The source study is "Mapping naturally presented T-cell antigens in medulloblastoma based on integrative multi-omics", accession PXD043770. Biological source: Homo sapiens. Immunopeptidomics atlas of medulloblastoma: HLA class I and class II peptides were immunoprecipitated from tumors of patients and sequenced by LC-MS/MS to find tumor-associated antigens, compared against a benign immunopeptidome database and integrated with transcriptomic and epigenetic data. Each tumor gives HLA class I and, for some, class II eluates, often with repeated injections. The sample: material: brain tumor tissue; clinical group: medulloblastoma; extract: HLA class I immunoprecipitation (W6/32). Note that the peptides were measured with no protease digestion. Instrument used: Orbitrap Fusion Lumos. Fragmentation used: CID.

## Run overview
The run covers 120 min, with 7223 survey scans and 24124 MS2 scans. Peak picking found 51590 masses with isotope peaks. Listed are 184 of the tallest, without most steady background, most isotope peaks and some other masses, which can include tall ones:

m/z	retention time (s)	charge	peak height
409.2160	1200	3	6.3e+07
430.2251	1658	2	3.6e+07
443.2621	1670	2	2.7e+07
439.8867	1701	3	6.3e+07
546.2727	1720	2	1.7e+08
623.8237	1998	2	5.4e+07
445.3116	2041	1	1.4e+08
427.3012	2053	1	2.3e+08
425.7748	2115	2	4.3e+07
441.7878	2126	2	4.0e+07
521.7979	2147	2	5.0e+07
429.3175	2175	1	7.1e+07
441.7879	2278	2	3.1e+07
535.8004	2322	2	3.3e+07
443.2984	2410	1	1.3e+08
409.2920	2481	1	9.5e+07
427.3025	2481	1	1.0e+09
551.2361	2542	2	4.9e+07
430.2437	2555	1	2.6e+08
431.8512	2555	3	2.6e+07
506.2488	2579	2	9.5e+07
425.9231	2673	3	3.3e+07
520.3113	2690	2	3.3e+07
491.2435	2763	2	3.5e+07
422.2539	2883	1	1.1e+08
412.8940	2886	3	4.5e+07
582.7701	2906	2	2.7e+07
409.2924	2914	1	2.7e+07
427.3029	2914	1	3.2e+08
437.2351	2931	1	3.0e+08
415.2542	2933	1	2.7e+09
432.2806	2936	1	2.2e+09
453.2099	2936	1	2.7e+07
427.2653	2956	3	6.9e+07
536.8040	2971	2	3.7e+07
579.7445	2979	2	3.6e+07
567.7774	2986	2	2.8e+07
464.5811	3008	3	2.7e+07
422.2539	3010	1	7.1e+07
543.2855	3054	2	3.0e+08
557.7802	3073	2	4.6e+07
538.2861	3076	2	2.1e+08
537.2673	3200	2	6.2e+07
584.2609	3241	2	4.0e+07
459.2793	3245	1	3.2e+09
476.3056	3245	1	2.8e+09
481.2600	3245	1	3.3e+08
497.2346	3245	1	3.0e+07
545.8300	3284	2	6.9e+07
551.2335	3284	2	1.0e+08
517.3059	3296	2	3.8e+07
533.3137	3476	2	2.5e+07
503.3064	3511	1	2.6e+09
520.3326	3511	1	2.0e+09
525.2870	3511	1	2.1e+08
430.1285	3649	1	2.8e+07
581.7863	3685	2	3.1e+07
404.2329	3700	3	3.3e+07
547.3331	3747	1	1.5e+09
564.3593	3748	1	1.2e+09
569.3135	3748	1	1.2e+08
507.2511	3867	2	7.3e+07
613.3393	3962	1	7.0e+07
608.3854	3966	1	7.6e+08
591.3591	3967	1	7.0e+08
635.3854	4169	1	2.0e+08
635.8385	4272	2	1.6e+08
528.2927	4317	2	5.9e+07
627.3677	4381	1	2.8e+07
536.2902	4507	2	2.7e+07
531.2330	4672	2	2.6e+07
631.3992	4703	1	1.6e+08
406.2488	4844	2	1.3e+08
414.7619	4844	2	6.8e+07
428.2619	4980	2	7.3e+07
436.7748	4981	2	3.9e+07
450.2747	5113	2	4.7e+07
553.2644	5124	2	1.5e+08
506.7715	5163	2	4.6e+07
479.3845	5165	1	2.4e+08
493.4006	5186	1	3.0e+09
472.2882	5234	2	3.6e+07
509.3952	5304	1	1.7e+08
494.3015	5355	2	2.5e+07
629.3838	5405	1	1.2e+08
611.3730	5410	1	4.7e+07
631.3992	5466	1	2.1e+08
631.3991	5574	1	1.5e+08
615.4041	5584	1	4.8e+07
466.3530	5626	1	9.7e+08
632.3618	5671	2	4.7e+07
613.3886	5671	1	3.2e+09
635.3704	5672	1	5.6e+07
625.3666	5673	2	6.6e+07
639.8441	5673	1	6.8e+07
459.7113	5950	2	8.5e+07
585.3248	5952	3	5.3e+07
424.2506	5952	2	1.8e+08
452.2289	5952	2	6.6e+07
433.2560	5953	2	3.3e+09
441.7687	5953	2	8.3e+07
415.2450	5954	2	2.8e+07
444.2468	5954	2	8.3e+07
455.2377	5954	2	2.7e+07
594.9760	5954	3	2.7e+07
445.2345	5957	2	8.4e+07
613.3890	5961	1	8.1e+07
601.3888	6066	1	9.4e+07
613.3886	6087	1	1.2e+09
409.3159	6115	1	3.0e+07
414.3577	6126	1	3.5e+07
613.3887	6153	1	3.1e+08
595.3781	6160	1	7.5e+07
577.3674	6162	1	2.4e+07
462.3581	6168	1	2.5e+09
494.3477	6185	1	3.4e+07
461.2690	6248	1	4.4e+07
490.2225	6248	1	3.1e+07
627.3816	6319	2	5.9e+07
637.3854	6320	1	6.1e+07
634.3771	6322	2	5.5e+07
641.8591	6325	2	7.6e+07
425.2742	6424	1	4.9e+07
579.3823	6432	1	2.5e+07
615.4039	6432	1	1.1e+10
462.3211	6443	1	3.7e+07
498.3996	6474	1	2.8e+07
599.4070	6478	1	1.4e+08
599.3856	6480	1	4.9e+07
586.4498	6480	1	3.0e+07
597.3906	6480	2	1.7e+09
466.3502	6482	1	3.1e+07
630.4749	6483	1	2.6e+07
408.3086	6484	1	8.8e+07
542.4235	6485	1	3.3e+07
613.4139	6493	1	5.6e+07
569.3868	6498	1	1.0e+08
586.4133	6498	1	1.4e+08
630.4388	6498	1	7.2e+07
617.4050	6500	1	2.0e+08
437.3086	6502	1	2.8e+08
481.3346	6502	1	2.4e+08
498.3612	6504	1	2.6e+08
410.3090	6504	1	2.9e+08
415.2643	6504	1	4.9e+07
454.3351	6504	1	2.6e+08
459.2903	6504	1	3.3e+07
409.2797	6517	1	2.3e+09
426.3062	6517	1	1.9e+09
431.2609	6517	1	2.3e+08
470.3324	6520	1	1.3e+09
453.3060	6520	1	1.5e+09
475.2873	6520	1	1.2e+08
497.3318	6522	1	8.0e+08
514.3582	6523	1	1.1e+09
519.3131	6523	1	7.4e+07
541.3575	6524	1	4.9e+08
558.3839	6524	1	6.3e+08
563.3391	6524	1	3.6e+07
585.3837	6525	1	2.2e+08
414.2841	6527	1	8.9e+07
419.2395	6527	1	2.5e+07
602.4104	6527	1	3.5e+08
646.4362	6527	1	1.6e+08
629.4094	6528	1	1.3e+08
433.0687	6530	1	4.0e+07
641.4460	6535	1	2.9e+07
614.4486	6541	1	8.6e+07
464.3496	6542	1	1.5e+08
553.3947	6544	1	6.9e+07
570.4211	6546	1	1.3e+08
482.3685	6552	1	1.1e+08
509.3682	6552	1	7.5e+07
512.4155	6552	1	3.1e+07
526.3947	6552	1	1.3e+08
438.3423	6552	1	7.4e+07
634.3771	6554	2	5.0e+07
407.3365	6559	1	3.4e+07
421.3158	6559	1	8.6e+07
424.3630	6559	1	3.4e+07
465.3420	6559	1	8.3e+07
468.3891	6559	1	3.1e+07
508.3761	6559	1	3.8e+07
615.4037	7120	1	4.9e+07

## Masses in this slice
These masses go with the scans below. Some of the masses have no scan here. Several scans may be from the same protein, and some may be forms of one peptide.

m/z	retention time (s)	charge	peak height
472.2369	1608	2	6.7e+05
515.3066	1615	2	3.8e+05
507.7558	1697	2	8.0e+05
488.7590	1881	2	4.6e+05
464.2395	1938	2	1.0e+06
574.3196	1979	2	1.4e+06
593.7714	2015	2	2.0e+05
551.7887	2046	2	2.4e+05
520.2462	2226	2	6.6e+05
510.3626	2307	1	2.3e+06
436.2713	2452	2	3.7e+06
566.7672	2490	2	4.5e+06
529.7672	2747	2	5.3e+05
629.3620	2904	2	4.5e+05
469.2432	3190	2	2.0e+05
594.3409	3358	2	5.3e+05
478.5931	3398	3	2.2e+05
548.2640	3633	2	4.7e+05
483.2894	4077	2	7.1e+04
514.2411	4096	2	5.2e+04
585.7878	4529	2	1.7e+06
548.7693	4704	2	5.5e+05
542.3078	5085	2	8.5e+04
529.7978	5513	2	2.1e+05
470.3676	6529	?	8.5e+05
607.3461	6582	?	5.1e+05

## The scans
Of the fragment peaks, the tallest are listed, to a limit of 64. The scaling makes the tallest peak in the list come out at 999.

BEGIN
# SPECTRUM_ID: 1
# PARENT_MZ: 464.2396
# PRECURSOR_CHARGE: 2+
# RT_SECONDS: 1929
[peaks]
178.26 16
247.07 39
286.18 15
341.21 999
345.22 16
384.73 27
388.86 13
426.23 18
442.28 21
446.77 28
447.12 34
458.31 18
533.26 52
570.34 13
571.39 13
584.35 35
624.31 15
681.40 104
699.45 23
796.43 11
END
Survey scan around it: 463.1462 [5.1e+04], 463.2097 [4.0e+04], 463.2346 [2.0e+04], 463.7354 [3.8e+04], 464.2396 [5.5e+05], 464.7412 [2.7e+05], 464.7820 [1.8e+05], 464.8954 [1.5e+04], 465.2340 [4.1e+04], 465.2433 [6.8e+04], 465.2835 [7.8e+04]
Assignments:
247.07,b2
341.21,y6++
584.35,y5
681.40,y6
796.43,y7
Top hit: MDPPVVNR [0.90]
From: Trophinin (TRO, Q12816)

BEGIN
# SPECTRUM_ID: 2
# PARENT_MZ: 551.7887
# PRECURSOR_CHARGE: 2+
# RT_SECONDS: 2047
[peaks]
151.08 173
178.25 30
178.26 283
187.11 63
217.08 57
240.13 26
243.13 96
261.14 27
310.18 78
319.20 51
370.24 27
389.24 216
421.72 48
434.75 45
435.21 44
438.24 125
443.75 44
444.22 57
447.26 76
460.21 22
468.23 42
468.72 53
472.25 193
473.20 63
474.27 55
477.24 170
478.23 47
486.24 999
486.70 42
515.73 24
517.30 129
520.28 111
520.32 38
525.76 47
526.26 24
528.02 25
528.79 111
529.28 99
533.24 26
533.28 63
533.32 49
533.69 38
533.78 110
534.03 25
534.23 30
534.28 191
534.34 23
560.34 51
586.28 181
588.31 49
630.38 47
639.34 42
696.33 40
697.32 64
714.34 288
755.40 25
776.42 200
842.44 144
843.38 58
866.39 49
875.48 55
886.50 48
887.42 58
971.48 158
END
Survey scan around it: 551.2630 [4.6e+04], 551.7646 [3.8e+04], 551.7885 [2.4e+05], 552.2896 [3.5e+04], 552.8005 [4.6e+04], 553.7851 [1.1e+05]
Assignments:
217.08,b2
243.13,y2-H2O
261.14,y2
370.24,int(LQK)
389.24,y3
421.72,b7++
434.75,y7-H2O++
443.75,y7++
473.20,b4
477.24,b8-H2O++
486.24,b8++
517.30,y4
586.28,b5
630.38,y5
696.33,b6-H2O
697.32,b6-NH3
714.34,b6
842.44,b7
886.50,y7
971.48,b8
Top hit: SEQQLQKEL [0.99]
From: Rab GTPase-activating protein 1 (RABGAP1, Q9Y3P9)

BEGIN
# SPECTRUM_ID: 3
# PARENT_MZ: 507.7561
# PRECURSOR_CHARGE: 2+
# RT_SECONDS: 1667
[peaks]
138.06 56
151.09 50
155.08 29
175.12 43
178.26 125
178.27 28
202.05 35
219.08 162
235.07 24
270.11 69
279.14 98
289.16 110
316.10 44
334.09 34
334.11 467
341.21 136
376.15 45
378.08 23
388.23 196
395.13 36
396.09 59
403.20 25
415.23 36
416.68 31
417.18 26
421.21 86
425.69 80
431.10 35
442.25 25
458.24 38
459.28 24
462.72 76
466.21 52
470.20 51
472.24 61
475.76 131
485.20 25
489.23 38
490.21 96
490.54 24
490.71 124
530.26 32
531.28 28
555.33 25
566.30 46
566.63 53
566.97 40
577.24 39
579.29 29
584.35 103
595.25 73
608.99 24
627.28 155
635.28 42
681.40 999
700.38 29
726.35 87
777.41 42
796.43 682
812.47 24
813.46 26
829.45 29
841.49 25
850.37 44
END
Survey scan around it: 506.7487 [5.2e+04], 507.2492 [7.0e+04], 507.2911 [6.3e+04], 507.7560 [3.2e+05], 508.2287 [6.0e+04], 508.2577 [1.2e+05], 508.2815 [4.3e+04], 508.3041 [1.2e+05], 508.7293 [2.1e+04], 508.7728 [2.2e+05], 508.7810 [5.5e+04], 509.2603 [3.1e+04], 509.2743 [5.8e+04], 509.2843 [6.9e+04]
Relative to scan 1, the neutral mass is about 87.03 Da heavier. The peaks in common include that scan's y5, y6, y6++ and y7. Moved by the same mass: that scan's b2 to 334.11 (b3 here).
Assignments:
155.08,b2-CH4SO
175.12,y1
219.08,b2
270.11,b3-CH4SO
289.16,y2
316.10,b3-H2O
334.11,b3
341.21,y6++
388.23,y3
472.24,y8++
475.76,precursor-CH4SO++
584.35,y5
627.28,b6
681.40,y6
726.35,b7
796.43,y7
Top hit: AM(ox)DPPVVNR [0.99]
From: Trophinin (TRO, Q12816)

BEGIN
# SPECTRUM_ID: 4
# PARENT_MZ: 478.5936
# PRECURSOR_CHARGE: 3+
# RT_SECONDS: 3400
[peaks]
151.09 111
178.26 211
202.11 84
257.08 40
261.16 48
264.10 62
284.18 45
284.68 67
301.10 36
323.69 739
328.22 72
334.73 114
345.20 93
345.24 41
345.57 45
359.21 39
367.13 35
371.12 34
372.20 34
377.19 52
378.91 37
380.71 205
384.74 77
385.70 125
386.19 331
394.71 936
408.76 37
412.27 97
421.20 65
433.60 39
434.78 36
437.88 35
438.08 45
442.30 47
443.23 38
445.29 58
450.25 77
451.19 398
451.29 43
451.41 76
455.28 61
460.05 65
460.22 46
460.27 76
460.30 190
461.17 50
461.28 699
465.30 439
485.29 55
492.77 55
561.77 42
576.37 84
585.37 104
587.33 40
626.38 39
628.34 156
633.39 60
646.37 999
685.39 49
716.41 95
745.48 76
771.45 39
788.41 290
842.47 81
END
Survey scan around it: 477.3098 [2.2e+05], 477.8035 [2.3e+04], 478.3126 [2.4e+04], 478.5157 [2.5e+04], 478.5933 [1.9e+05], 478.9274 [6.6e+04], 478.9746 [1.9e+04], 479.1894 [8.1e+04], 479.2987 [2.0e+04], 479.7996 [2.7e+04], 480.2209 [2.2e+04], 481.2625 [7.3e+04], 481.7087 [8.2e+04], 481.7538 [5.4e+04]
Assignments:
323.69,y5++
359.21,y6++
385.70,b7-H2O++
386.19,b7-NH3++
394.71,b7++
443.23,b8++
450.25,y3
492.77,b9++
646.37,y5
788.41,b7
Top hit: DFRGQLAPVFQR [0.70]; else another sequence or form [0.30]
From: Conserved oligomeric Golgi complex subunit 8 (COG8, Q96MW5), if the peptide is right

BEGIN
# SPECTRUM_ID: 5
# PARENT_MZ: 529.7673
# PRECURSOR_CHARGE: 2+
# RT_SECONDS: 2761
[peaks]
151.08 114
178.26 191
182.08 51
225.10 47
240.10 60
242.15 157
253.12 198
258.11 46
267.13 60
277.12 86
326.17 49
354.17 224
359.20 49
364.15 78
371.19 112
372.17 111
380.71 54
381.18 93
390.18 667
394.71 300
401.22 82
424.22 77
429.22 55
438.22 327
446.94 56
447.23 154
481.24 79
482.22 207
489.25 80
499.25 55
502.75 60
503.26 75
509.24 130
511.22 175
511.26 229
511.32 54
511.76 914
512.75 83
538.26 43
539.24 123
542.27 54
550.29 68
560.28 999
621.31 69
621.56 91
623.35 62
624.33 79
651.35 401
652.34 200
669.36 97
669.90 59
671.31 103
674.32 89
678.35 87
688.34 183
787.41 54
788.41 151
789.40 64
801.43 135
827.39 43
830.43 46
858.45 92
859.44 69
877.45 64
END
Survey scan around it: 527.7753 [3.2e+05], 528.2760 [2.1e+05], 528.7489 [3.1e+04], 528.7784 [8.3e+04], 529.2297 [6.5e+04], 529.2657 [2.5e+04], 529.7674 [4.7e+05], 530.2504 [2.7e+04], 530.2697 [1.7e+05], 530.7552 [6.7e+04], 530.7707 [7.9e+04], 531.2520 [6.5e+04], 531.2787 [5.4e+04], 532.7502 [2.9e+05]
Assignments:
225.10,int(HS)
240.10,b2-H2O
242.15,int(LQ)
253.12,y2
258.11,b2
354.17,b3-NH3
371.19,b3
372.17,y3-H2O
390.18,y3
394.71,b7-H2O++
401.22,y7++
438.22,b8-H2O++
447.23,b8++
481.24,b4-H2O
482.22,b4-NH3
499.25,b4
538.26,b5-H2O
539.24,b5-NH3
542.27,y5-H2O
560.28,y5
651.35,b6-H2O
652.34,b6-NH3
669.36,b6
671.31,y6-NH3
688.34,y6
788.41,b7-H2O
801.43,y7
Top hit: QELQGIHSF [0.90]

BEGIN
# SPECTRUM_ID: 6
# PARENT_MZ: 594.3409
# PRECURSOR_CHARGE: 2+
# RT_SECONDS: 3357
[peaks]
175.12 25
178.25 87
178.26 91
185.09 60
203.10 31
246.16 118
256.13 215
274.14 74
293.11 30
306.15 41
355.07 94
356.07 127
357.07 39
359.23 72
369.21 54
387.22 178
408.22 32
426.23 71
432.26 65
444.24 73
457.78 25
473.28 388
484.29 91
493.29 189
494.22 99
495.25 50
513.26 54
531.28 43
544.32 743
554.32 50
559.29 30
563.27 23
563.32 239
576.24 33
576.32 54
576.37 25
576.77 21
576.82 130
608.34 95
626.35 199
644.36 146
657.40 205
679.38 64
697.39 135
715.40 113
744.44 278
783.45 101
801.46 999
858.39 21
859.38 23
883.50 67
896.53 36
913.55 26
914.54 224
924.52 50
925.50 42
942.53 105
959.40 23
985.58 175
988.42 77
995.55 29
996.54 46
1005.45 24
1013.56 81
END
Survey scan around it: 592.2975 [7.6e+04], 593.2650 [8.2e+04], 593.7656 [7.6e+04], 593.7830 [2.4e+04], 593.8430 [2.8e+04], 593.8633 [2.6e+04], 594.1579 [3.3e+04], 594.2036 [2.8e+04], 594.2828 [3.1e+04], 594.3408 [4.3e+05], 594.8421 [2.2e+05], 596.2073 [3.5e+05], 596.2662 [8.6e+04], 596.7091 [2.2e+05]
Assignments:
175.12,y1
185.09,b2-H2O
203.10,b2
246.16,y2
256.13,b3-H2O
274.14,b3
359.23,a4
369.21,b4-H2O
387.22,b4
426.23,b5-H2O
444.24,b5
457.78,y9++
473.28,y4
484.29,y10-H2O++
493.29,y10++
513.26,b6-H2O
531.28,b6
544.32,y5
626.35,b7-H2O
644.36,b7
657.40,y6
697.39,b8-H2O
715.40,b8
744.44,y7
783.45,y8-H2O
801.46,y8
896.53,y9-H2O
914.54,y9
924.52,b10-H2O
925.50,b10-NH3
942.53,b10
985.58,y10
995.55,b11-H2O
996.54,b11-NH3
1013.56,b11
Top hit: TTALGSLANIAR [0.99]
From: Symplekin (SYMPK, Q92797)

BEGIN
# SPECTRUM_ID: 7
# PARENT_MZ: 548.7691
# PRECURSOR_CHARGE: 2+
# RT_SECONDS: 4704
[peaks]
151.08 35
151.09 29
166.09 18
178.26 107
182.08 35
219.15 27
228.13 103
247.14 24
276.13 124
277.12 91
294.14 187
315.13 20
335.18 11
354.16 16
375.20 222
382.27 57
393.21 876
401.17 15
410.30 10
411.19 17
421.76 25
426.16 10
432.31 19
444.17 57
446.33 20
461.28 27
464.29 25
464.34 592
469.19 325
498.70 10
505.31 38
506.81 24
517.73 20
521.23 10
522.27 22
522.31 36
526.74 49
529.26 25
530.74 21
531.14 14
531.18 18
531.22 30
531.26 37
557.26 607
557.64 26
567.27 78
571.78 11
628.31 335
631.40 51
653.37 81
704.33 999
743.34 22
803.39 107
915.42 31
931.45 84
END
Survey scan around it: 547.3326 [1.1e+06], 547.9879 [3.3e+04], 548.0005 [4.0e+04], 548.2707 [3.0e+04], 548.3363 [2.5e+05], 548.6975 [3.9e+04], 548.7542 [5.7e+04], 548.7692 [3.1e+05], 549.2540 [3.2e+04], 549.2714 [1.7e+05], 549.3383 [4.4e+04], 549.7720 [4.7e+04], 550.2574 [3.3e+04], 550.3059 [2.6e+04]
Assignments:
166.09,y1
219.15,int(FV-CO)
228.13,int(VQ)
247.14,int(FV)
276.13,y2-H2O
277.12,y2-NH3
294.14,y2
315.13,b3
375.20,y3-H2O
393.21,y3
426.16,b4-H2O
444.17,b4
522.27,y4-H2O
529.26,a5
557.26,b5
653.37,y5
704.33,b6
803.39,b7
931.45,b8
Top hit: GEQELFVQF [0.99]
From: Conserved oligomeric Golgi complex subunit 8 (COG8, Q96MW5)

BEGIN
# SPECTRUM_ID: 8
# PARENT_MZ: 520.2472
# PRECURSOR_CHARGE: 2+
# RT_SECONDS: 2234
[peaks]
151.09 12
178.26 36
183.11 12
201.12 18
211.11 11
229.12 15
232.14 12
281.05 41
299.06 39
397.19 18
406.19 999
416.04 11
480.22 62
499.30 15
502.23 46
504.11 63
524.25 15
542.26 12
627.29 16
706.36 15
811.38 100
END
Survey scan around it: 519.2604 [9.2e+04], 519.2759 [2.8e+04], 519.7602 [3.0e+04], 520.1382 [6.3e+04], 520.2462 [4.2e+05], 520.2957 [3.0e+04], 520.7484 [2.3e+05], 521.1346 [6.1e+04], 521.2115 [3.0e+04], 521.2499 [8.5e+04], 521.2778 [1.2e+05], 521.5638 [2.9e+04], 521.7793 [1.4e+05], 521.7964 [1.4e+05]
Assignments:
201.12,a2
211.11,b2-H2O
229.12,b2
232.14,y2
397.19,y7-H2O++
406.19,y7++
480.22,y4
542.26,b5-H2O
627.29,y5
811.38,y7
Top hit: EVPSFTM(ox)GR [0.99]
From: PRKR-interacting protein 1 (PRKRIP1, Q9H875)

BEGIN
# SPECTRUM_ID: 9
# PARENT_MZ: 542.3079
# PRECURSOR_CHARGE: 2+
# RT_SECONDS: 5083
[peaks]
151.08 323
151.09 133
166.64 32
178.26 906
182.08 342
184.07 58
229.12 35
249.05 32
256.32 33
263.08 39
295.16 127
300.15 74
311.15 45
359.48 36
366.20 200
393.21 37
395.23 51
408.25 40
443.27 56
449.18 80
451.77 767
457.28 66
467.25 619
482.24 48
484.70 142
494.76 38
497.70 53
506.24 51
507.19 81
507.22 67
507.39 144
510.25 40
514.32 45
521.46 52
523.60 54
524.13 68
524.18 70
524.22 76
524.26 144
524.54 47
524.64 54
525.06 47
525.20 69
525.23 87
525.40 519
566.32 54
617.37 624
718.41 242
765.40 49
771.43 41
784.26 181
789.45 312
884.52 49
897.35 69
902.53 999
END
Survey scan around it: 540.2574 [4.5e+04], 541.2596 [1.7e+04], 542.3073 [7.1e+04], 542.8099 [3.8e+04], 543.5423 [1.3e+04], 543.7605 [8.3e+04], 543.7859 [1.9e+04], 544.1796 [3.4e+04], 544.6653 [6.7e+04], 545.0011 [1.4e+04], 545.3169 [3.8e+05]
Assignments:
182.08,y1
295.16,y2
366.20,y3
467.25,y4
566.32,y5
617.37,b5
718.41,b6
789.45,b7
884.52,b8-H2O
902.53,b8
Top hit: QYLLVTALY [0.99]
From: Serine palmitoyltransferase small subunit A (SPTSSA, Q969W0)

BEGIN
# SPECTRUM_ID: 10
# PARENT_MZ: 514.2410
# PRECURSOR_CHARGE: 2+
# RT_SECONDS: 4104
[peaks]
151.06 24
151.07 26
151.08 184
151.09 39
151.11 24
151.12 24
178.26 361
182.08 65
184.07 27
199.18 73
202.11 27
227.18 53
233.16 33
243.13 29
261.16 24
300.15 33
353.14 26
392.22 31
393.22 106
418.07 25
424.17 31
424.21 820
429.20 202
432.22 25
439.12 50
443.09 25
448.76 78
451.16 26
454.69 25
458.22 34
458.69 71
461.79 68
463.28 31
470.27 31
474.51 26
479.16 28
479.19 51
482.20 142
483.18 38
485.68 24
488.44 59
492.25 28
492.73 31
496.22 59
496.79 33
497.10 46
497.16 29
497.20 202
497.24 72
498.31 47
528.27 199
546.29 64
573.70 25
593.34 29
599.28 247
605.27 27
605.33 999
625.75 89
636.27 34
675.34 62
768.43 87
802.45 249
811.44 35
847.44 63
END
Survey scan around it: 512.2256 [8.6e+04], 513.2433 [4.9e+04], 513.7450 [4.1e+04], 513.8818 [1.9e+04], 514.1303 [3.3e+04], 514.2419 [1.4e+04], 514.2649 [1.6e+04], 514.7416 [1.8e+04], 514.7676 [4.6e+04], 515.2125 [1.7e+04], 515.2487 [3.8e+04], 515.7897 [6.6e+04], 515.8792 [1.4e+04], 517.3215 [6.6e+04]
Assignments:
182.08,y1
300.15,b3
353.14,y3
429.20,b4
482.20,y4-H2O
483.18,y4-NH3
528.27,b5
599.28,y5
675.34,b6
Top hit: GELEVFNGY [0.90]
From: Inter-alpha-trypsin inhibitor heavy chain H2 (ITIH2, P19823)

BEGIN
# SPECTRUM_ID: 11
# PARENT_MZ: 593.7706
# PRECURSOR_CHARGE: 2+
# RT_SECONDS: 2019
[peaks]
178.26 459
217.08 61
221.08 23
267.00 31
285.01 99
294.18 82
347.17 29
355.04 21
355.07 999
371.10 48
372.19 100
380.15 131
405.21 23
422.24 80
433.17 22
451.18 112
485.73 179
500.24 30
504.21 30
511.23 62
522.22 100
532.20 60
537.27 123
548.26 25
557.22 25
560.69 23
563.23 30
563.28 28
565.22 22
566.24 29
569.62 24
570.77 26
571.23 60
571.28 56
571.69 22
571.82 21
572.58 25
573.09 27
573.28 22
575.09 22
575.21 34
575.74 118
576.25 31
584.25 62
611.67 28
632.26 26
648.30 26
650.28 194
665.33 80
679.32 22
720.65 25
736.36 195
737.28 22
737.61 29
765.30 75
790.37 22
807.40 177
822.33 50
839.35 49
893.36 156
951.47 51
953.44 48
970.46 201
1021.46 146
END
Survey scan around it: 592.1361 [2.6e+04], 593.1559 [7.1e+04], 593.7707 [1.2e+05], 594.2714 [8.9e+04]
Assignments:
217.08,b2
294.18,y2
372.19,int(DQK)
380.15,b3
405.21,y3-NH3
422.24,y3
433.17,b4-H2O
451.18,b4
485.73,y8++
500.24,int(QDQK)
504.21,b5-H2O
511.23,b9++
522.22,b5
537.27,y4
632.26,b6-H2O
648.30,y5-NH3
650.28,b6
665.33,y5
736.36,y6
765.30,b7
790.37,y7-NH3
807.40,y7
893.36,b8
953.44,y8-NH3
970.46,y8
1021.46,b9
Top hit: SEYAAQDQKF [0.99]
From: CDK2-associated and cullin domain-containing protein 1 (CACUL1, Q86Y37)

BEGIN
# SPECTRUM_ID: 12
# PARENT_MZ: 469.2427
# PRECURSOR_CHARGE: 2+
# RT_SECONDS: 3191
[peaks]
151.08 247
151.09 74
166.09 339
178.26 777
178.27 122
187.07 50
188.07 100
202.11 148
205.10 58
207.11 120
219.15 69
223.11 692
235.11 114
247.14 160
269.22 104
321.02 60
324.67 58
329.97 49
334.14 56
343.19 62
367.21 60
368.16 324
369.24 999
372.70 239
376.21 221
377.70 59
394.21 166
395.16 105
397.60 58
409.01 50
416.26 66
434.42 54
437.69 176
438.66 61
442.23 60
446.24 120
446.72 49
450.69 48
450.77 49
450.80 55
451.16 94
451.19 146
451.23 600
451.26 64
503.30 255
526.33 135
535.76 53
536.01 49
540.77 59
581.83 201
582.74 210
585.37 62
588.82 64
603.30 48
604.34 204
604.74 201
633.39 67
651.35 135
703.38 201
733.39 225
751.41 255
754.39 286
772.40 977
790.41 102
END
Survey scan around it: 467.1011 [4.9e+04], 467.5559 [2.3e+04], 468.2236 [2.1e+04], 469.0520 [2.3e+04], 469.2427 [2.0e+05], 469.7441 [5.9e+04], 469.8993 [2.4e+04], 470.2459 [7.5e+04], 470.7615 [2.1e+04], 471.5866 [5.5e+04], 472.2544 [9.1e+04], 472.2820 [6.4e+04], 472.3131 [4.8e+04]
Assignments:
187.07,b2
205.10,y1
334.14,b3
367.21,y6-H2O++
376.21,y6++
503.30,y4
604.34,y5
733.39,b7
751.41,y6
Top hit: ADFTAKVW [0.90]
From: Serine-threonine kinase receptor-associated protein (STRAP, Q9Y3F4)

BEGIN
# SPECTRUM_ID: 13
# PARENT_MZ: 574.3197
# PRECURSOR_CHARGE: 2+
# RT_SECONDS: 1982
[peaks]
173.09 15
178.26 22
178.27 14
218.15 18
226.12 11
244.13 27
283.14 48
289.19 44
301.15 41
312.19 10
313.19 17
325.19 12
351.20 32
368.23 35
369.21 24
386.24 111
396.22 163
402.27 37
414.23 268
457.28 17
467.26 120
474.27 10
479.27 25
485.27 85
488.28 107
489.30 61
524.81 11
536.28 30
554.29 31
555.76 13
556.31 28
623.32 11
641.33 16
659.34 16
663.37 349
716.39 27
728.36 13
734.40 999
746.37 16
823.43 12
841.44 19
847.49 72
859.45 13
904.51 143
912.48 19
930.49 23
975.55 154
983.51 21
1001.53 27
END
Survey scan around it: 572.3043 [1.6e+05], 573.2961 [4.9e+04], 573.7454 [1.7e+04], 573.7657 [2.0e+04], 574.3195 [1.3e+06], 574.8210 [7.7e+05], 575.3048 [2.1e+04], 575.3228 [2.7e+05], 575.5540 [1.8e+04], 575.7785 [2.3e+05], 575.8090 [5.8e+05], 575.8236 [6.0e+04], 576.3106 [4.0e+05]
Assignments:
173.09,b2
218.15,y2
226.12,b3-H2O
244.13,b3
283.14,b4-H2O
289.19,y3
301.15,b4
313.19,int(AAGI)
386.24,a5
396.22,b5-H2O
402.27,y4
414.23,b5
457.28,a6
467.26,b6-H2O
479.27,y11-H2O++
485.27,b6
488.28,y11++
489.30,y5
554.29,b7-H2O
641.33,b8-H2O
659.34,b8
663.37,y7
716.39,y8-H2O
728.36,b9-H2O
734.40,y8
746.37,b9
841.44,b10-H2O
847.49,y9
859.45,b10
904.51,y10
912.48,b11-H2O
930.49,b11
975.55,y11
983.51,b12-H2O
1001.53,b12
Top hit: TAAGIASSSIAAK [0.99]
From: Interferon alpha-inducible protein 27, mitochondrial (IFI27, P40305)

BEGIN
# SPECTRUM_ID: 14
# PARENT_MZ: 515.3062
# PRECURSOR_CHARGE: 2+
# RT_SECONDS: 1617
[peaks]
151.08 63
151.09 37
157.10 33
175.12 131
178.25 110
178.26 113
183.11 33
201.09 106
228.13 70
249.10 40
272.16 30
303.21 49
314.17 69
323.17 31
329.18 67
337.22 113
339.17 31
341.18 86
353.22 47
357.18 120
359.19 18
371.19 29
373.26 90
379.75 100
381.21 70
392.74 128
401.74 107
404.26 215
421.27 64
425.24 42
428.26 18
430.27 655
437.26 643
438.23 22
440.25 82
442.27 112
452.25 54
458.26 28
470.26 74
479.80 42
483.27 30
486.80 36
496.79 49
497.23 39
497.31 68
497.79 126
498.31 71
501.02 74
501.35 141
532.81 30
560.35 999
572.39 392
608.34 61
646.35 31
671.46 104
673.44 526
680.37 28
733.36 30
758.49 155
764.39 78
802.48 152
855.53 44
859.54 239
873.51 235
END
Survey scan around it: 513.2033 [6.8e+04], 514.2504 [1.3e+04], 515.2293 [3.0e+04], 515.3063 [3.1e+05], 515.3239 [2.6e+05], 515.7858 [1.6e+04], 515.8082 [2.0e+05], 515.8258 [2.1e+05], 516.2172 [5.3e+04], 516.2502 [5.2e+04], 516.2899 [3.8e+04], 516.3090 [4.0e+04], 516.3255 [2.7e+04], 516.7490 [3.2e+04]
Assignments:
157.10,b2
175.12,y1
201.09,int(AE)
228.13,b3
303.21,y2
314.17,int(AEL)
329.18,a4
337.22,y6++
339.17,b4-H2O
357.18,b4
371.19,int(AELG)
392.74,y7-H2O++
401.74,y7++
404.26,y3
437.26,y8++
442.27,a5
452.25,b5-H2O
470.26,b5
486.80,y9++
560.35,y5
608.34,b7-H2O
673.44,y6
802.48,y7
873.51,y8
Top hit: GVAELGVTKR [0.99]
From: Protein FAM32A (FAM32A, Q9Y421)
Likely co-fragmented peptide: AVTSVAKVVR, charge 2, m/z 515.32; its peaks: b3 272.16, b4 359.19, y3 373.26, b5 458.26, y4 501.35, y5 572.39, y6 671.46, y7 758.49, b9 855.53, y8 859.54

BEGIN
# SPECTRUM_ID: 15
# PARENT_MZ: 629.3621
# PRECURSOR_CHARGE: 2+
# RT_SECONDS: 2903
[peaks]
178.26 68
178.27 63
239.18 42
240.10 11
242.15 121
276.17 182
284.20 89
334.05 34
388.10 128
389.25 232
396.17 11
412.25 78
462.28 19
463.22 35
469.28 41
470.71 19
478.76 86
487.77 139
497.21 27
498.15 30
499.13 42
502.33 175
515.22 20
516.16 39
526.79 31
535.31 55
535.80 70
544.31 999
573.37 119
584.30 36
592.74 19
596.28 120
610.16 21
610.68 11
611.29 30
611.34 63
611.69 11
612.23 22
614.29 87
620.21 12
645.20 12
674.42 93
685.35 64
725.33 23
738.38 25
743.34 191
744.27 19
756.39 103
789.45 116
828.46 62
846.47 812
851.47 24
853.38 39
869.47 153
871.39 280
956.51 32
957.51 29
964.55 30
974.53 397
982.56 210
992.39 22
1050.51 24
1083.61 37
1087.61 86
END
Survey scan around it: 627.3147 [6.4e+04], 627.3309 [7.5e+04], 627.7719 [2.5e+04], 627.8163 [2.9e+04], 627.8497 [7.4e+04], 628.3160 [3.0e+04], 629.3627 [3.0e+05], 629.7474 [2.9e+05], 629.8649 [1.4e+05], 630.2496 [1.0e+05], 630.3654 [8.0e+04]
Assignments:
242.15,int(IQ)
276.17,y2
284.20,b3
389.25,y3
412.25,b4
469.28,b5
478.76,y9-H2O++
487.77,y9++
502.33,y4
535.31,y10-H2O++
535.80,y10-NH3++
544.31,y10++
573.37,y5
584.30,b6
674.42,y6
685.35,b7
738.38,b8-H2O
756.39,b8
789.45,y7
828.46,y8-H2O
846.47,y8
851.47,b9-H2O
869.47,b9
956.51,y9-H2O
957.51,y9-NH3
964.55,b10-H2O
974.53,y9
982.56,b10
1083.61,b11
1087.61,y10
Top hit: AVIQGDTALITR [0.99]
From: Putative hydrolase DDAH2 (DDAH2, O95865)

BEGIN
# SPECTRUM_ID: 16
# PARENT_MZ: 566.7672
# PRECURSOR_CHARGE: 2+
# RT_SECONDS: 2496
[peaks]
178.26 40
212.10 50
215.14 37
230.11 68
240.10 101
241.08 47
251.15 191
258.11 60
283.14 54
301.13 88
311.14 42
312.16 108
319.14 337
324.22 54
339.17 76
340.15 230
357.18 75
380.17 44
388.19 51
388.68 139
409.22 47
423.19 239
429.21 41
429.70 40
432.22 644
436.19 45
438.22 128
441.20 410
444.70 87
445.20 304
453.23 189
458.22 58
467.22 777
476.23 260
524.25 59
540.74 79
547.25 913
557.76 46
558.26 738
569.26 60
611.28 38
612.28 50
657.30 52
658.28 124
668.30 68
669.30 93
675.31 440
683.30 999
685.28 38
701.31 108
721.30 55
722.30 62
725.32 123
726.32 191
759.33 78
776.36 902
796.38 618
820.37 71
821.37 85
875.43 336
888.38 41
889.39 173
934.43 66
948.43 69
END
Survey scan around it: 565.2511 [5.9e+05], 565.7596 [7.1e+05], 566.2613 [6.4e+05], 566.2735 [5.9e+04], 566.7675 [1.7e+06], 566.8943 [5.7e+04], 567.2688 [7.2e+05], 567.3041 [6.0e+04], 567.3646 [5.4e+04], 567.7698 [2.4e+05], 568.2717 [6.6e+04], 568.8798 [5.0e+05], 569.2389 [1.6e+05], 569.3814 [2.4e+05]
Assignments:
230.11,a2
240.10,b2-H2O
241.08,b2-NH3
251.15,int(LH)
258.11,b2
301.13,y2-H2O
319.14,y2
339.17,b3-H2O
340.15,b3-NH3
357.18,b3
380.17,y6-NH3++
388.68,y6++
429.21,y7-H2O++
429.70,y7-NH3++
432.22,y3
438.22,y7++
441.20,b4-NH3
458.22,b4
467.22,b8-H2O++
476.23,b8++
547.25,y4
557.76,precursor-H2O++
569.26,b5-NH3
657.30,y5-H2O
658.28,y5-NH3
675.31,y5
683.30,b6-H2O
701.31,b6
759.33,y6-NH3
776.36,y6
796.38,b7-H2O
875.43,y7
934.43,b8-NH3
Top hit: QEVTQDLHY [0.99]
From: Septin-2 (SEPTIN2, Q15019)
Likely co-fragmented peptide: EIYGGSDSRF, charge 2, m/z 565.76; its peaks: y3 409.22, y4 524.25, y5 611.28, y6 668.30, b7 722.30, y7 725.32, y8 888.38

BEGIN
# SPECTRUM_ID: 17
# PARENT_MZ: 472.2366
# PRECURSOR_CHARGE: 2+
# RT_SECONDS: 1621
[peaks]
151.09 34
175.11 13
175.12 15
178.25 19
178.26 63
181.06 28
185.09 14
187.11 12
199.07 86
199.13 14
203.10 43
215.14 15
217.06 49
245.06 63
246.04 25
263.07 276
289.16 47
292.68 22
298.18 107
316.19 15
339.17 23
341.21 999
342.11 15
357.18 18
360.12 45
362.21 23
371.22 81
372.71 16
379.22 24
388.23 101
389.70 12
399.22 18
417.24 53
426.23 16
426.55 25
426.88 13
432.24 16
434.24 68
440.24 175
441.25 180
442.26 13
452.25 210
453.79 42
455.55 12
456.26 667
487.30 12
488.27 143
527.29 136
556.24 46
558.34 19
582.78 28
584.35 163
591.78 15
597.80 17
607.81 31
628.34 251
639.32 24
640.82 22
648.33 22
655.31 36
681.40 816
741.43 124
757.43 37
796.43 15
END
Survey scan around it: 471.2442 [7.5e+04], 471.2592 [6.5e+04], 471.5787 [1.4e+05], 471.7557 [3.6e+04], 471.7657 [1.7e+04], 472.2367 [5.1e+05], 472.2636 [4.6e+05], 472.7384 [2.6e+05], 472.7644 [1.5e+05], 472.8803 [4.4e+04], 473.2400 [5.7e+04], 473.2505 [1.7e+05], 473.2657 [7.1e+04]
Compared with scan 1, this peptide measures about 15.99 Da heavier. The peaks in common include scan 1's y5, y6, y6++ and y7. Shifted by that mass: scan 1's b2 to 263.07.
Assignments:
175.12,y1
199.07,b2-CH4SO
245.06,b2-H2O
263.07,b2
289.16,y2
292.68,y5++
341.21,y6++
342.11,b3-H2O
360.12,b3
388.23,y3
440.24,precursor-CH4SO++
487.30,y4
556.24,b5
584.35,y5
655.31,b6
681.40,y6
796.43,y7
Top hit: M(ox)DPPVVNR [0.99]
From: Trophinin (TRO, Q12816)

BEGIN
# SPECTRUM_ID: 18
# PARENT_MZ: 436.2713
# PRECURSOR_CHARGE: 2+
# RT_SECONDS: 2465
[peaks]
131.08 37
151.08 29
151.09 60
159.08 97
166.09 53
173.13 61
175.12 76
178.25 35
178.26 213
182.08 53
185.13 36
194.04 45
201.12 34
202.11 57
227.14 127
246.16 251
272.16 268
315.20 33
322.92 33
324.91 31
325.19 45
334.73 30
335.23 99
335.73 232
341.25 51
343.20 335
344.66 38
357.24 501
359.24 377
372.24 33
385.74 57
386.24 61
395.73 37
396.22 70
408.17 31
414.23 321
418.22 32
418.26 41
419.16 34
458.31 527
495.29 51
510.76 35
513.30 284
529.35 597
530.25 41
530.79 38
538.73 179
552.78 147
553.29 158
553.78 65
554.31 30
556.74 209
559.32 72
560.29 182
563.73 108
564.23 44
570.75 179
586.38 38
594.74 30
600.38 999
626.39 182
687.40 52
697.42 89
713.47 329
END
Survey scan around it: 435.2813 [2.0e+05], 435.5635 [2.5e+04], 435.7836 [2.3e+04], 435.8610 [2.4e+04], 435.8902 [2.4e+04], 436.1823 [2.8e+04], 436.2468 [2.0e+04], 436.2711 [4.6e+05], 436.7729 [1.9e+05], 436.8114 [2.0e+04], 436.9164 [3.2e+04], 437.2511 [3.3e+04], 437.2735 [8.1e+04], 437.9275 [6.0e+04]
Assignments:
131.08,a2
159.08,b2
175.12,y1
185.13,int(AI)
246.16,y2
272.16,b3
315.20,a4
325.19,b4-H2O
343.20,b4
357.24,y7++
359.24,y3
386.24,a5
396.22,b5-H2O
414.23,b5
458.31,y4
495.29,b6-H2O
513.30,b6
529.35,y5
600.38,y6
626.39,b7
697.42,b8
713.47,y7
Top hit: SAIAAVIAR [0.99]
From: Interferon alpha-inducible protein 27, mitochondrial (IFI27, P40305)

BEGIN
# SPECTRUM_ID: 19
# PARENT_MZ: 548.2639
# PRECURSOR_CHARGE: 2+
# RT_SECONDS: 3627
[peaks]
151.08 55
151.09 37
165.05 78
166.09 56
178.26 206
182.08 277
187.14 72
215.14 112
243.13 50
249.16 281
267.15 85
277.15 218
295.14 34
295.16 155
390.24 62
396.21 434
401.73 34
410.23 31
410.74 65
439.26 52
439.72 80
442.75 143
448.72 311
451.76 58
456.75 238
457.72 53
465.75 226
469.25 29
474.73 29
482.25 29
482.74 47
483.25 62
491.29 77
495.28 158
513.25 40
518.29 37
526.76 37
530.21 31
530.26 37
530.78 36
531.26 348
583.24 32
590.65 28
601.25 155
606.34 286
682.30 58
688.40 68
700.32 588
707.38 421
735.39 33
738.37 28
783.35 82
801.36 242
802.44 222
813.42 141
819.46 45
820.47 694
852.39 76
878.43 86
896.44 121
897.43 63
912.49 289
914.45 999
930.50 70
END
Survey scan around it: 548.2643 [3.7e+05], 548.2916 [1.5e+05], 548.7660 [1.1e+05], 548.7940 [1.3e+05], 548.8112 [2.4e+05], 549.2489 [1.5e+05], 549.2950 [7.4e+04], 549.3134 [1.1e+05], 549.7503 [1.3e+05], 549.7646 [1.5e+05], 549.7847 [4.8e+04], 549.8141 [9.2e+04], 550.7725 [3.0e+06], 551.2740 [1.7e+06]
Assignments:
182.08,y1
277.15,y2-H2O
295.16,y2
396.21,y3
495.28,y4
583.24,b5-H2O
601.25,b5
682.30,b6-H2O
700.32,b6
738.37,y6
783.35,b7-H2O
801.36,b7
896.44,b8-H2O
914.45,b8
Top hit: EEVDQVTLY [0.99]
From: Inter-alpha-trypsin inhibitor heavy chain H2 (ITIH2, P19823)

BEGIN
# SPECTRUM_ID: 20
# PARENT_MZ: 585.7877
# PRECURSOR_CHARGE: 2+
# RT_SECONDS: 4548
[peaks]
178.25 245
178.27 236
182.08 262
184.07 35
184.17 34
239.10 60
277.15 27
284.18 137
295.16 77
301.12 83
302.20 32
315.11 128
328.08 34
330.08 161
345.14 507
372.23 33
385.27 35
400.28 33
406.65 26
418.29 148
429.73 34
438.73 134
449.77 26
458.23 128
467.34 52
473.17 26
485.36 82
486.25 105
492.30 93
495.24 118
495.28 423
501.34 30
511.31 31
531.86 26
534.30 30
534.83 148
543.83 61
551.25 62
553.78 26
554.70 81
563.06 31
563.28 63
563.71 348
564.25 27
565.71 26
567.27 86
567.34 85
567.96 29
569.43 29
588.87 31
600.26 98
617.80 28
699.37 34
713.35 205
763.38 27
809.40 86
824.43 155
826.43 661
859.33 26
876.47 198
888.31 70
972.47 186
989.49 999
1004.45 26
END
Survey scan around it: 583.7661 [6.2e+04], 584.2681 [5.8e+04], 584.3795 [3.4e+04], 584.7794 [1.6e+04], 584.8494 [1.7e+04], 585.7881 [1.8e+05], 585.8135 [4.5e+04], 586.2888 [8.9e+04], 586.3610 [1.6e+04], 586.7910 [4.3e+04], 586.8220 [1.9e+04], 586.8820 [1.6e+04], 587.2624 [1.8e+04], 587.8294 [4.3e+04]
Assignments:
182.08,y1
277.15,int(LY)
345.14,y2
458.23,y3
600.26,b5
699.37,y5
713.35,b6
809.40,b7-NH3
826.43,b7
972.47,b8-NH3
989.49,b8
Top hit: NEVEQLLYY [0.99]
From: Kinesin-associated protein 3 (KIFAP3, Q92845)

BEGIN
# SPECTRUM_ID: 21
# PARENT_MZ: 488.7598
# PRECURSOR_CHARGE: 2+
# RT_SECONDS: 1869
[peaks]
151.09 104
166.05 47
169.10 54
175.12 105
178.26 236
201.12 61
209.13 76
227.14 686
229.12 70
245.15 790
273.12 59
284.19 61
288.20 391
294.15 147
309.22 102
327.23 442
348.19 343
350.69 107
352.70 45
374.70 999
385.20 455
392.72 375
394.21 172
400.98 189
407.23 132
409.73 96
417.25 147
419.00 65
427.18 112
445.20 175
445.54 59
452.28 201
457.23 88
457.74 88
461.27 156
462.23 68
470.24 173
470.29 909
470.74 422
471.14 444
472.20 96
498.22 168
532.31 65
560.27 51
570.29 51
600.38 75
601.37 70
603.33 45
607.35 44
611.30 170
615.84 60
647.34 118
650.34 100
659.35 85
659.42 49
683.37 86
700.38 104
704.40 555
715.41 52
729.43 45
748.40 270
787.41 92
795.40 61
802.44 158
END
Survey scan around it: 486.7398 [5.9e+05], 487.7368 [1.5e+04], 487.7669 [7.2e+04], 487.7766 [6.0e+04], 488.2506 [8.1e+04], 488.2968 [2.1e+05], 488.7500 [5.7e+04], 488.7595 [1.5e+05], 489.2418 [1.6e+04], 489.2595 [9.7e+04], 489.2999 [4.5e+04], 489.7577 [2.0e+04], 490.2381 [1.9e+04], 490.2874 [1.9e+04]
Assignments:
166.05,y1
273.12,b3
294.15,y2
352.70,y6++
407.23,y3
409.73,y7++
570.29,b6
607.35,y5
683.37,b7
704.40,y6
Top hit: TGNPTVIKM(ox) [0.90]
From: Ras GTPase-activating-like protein IQGAP1 (IQGAP1, P46940) (or a close relative)

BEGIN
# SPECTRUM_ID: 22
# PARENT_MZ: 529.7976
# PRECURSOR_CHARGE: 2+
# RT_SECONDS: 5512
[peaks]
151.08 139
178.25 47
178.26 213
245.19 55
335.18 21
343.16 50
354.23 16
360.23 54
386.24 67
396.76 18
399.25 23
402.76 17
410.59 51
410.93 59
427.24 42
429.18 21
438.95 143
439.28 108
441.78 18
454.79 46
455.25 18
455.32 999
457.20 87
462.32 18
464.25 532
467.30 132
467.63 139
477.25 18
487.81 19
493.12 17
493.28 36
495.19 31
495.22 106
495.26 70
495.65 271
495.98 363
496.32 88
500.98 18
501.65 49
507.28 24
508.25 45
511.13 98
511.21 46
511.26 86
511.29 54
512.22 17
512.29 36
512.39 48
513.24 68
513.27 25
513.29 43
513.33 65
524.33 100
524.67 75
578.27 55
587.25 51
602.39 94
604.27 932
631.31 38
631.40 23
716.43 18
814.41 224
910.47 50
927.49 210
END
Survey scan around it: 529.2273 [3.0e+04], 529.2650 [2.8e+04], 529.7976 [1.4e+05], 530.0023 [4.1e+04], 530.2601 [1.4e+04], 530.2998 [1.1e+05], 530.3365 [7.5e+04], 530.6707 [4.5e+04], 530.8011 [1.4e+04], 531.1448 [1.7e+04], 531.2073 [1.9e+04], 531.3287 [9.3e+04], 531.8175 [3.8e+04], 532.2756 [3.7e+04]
Assignments:
245.19,y2
343.16,b3
455.32,y4
457.20,b4
587.25,b5-NH3
602.39,y5
604.27,b5
716.43,y6
814.41,b7
910.47,b8-NH3
927.49,b8
Top hit: NEVNFPLLL [0.99]
From: Alpha-N-acetylgalactosaminide alpha-2,6-sialyltransferase 3 (ST6GALNAC3, Q8NDV1)

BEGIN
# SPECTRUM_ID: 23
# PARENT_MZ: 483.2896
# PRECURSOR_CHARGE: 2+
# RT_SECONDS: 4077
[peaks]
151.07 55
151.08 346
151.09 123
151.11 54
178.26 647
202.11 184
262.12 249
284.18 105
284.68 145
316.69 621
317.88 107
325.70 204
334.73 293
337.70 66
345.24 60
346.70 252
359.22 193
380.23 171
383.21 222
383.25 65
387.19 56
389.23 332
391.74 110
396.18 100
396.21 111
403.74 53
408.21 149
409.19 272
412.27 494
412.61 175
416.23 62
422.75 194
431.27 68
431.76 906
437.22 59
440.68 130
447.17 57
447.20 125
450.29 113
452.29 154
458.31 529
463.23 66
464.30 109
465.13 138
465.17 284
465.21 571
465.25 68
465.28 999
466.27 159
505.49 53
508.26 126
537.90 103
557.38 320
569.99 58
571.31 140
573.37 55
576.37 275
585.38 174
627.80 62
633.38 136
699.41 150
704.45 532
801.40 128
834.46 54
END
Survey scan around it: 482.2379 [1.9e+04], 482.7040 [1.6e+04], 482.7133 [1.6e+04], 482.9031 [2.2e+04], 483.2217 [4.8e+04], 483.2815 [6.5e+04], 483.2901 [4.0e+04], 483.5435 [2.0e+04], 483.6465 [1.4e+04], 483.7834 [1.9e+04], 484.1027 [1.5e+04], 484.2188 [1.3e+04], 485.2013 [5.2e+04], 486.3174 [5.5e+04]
Assignments: none
Top hit: unidentified

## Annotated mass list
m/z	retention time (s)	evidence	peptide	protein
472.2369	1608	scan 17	M(ox)DPPVVNR	TRO
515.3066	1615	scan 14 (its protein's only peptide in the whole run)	GVAELGVTKR	FAM32A (rests on one peptide)
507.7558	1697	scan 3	AM(ox)DPPVVNR	TRO
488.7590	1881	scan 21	TGNPTVIKM(ox)	IQGAP1 (or a close relative)
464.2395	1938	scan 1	MDPPVVNR	TRO
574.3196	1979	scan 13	TAAGIASSSIAAK	IFI27
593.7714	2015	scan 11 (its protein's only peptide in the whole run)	SEYAAQDQKF	CACUL1 (rests on one peptide)
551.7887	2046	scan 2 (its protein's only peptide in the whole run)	SEQQLQKEL	RABGAP1 (rests on one peptide)
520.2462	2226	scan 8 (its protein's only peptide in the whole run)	EVPSFTM(ox)GR	PRKRIP1 (rests on one peptide)
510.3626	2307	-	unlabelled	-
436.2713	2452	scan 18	SAIAAVIAR	IFI27
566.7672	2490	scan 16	QEVTQDLHY	SEPTIN2
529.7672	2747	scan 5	QELQGIHSF	-
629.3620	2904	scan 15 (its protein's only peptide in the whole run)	AVIQGDTALITR	DDAH2 (rests on one peptide)
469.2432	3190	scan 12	ADFTAKVW	STRAP
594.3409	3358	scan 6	TTALGSLANIAR	SYMPK
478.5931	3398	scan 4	DFRGQLAPVFQR (uncertain)	COG8, if the peptide is right
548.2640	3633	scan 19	EEVDQVTLY	ITIH2
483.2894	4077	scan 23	unlabelled	-
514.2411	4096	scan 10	GELEVFNGY	ITIH2
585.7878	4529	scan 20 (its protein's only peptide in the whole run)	NEVEQLLYY	KIFAP3 (rests on one peptide)
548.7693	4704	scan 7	GEQELFVQF	COG8
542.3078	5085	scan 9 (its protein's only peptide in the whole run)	QYLLVTALY	SPTSSA (rests on one peptide)
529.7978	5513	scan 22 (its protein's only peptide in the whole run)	NEVNFPLLL	ST6GALNAC3 (rests on one peptide)
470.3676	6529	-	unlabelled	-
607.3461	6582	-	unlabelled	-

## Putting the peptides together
- Scans 1, 3 and 17: 2 peptides of Trophinin (TRO, Q12816). These scans cover residues 57-65 of its 1431 residues.
- Scans 10 and 19: 2 peptides of Inter-alpha-trypsin inhibitor heavy chain H2 (ITIH2, P19823). These scans cover residues 65-73 and 286-294 of its 946 residues.
- Scans 13 and 18: 2 peptides of Interferon alpha-inducible protein 27, mitochondrial (IFI27, P40305). These scans cover residues 57-69 and 112-120 of its 122 residues.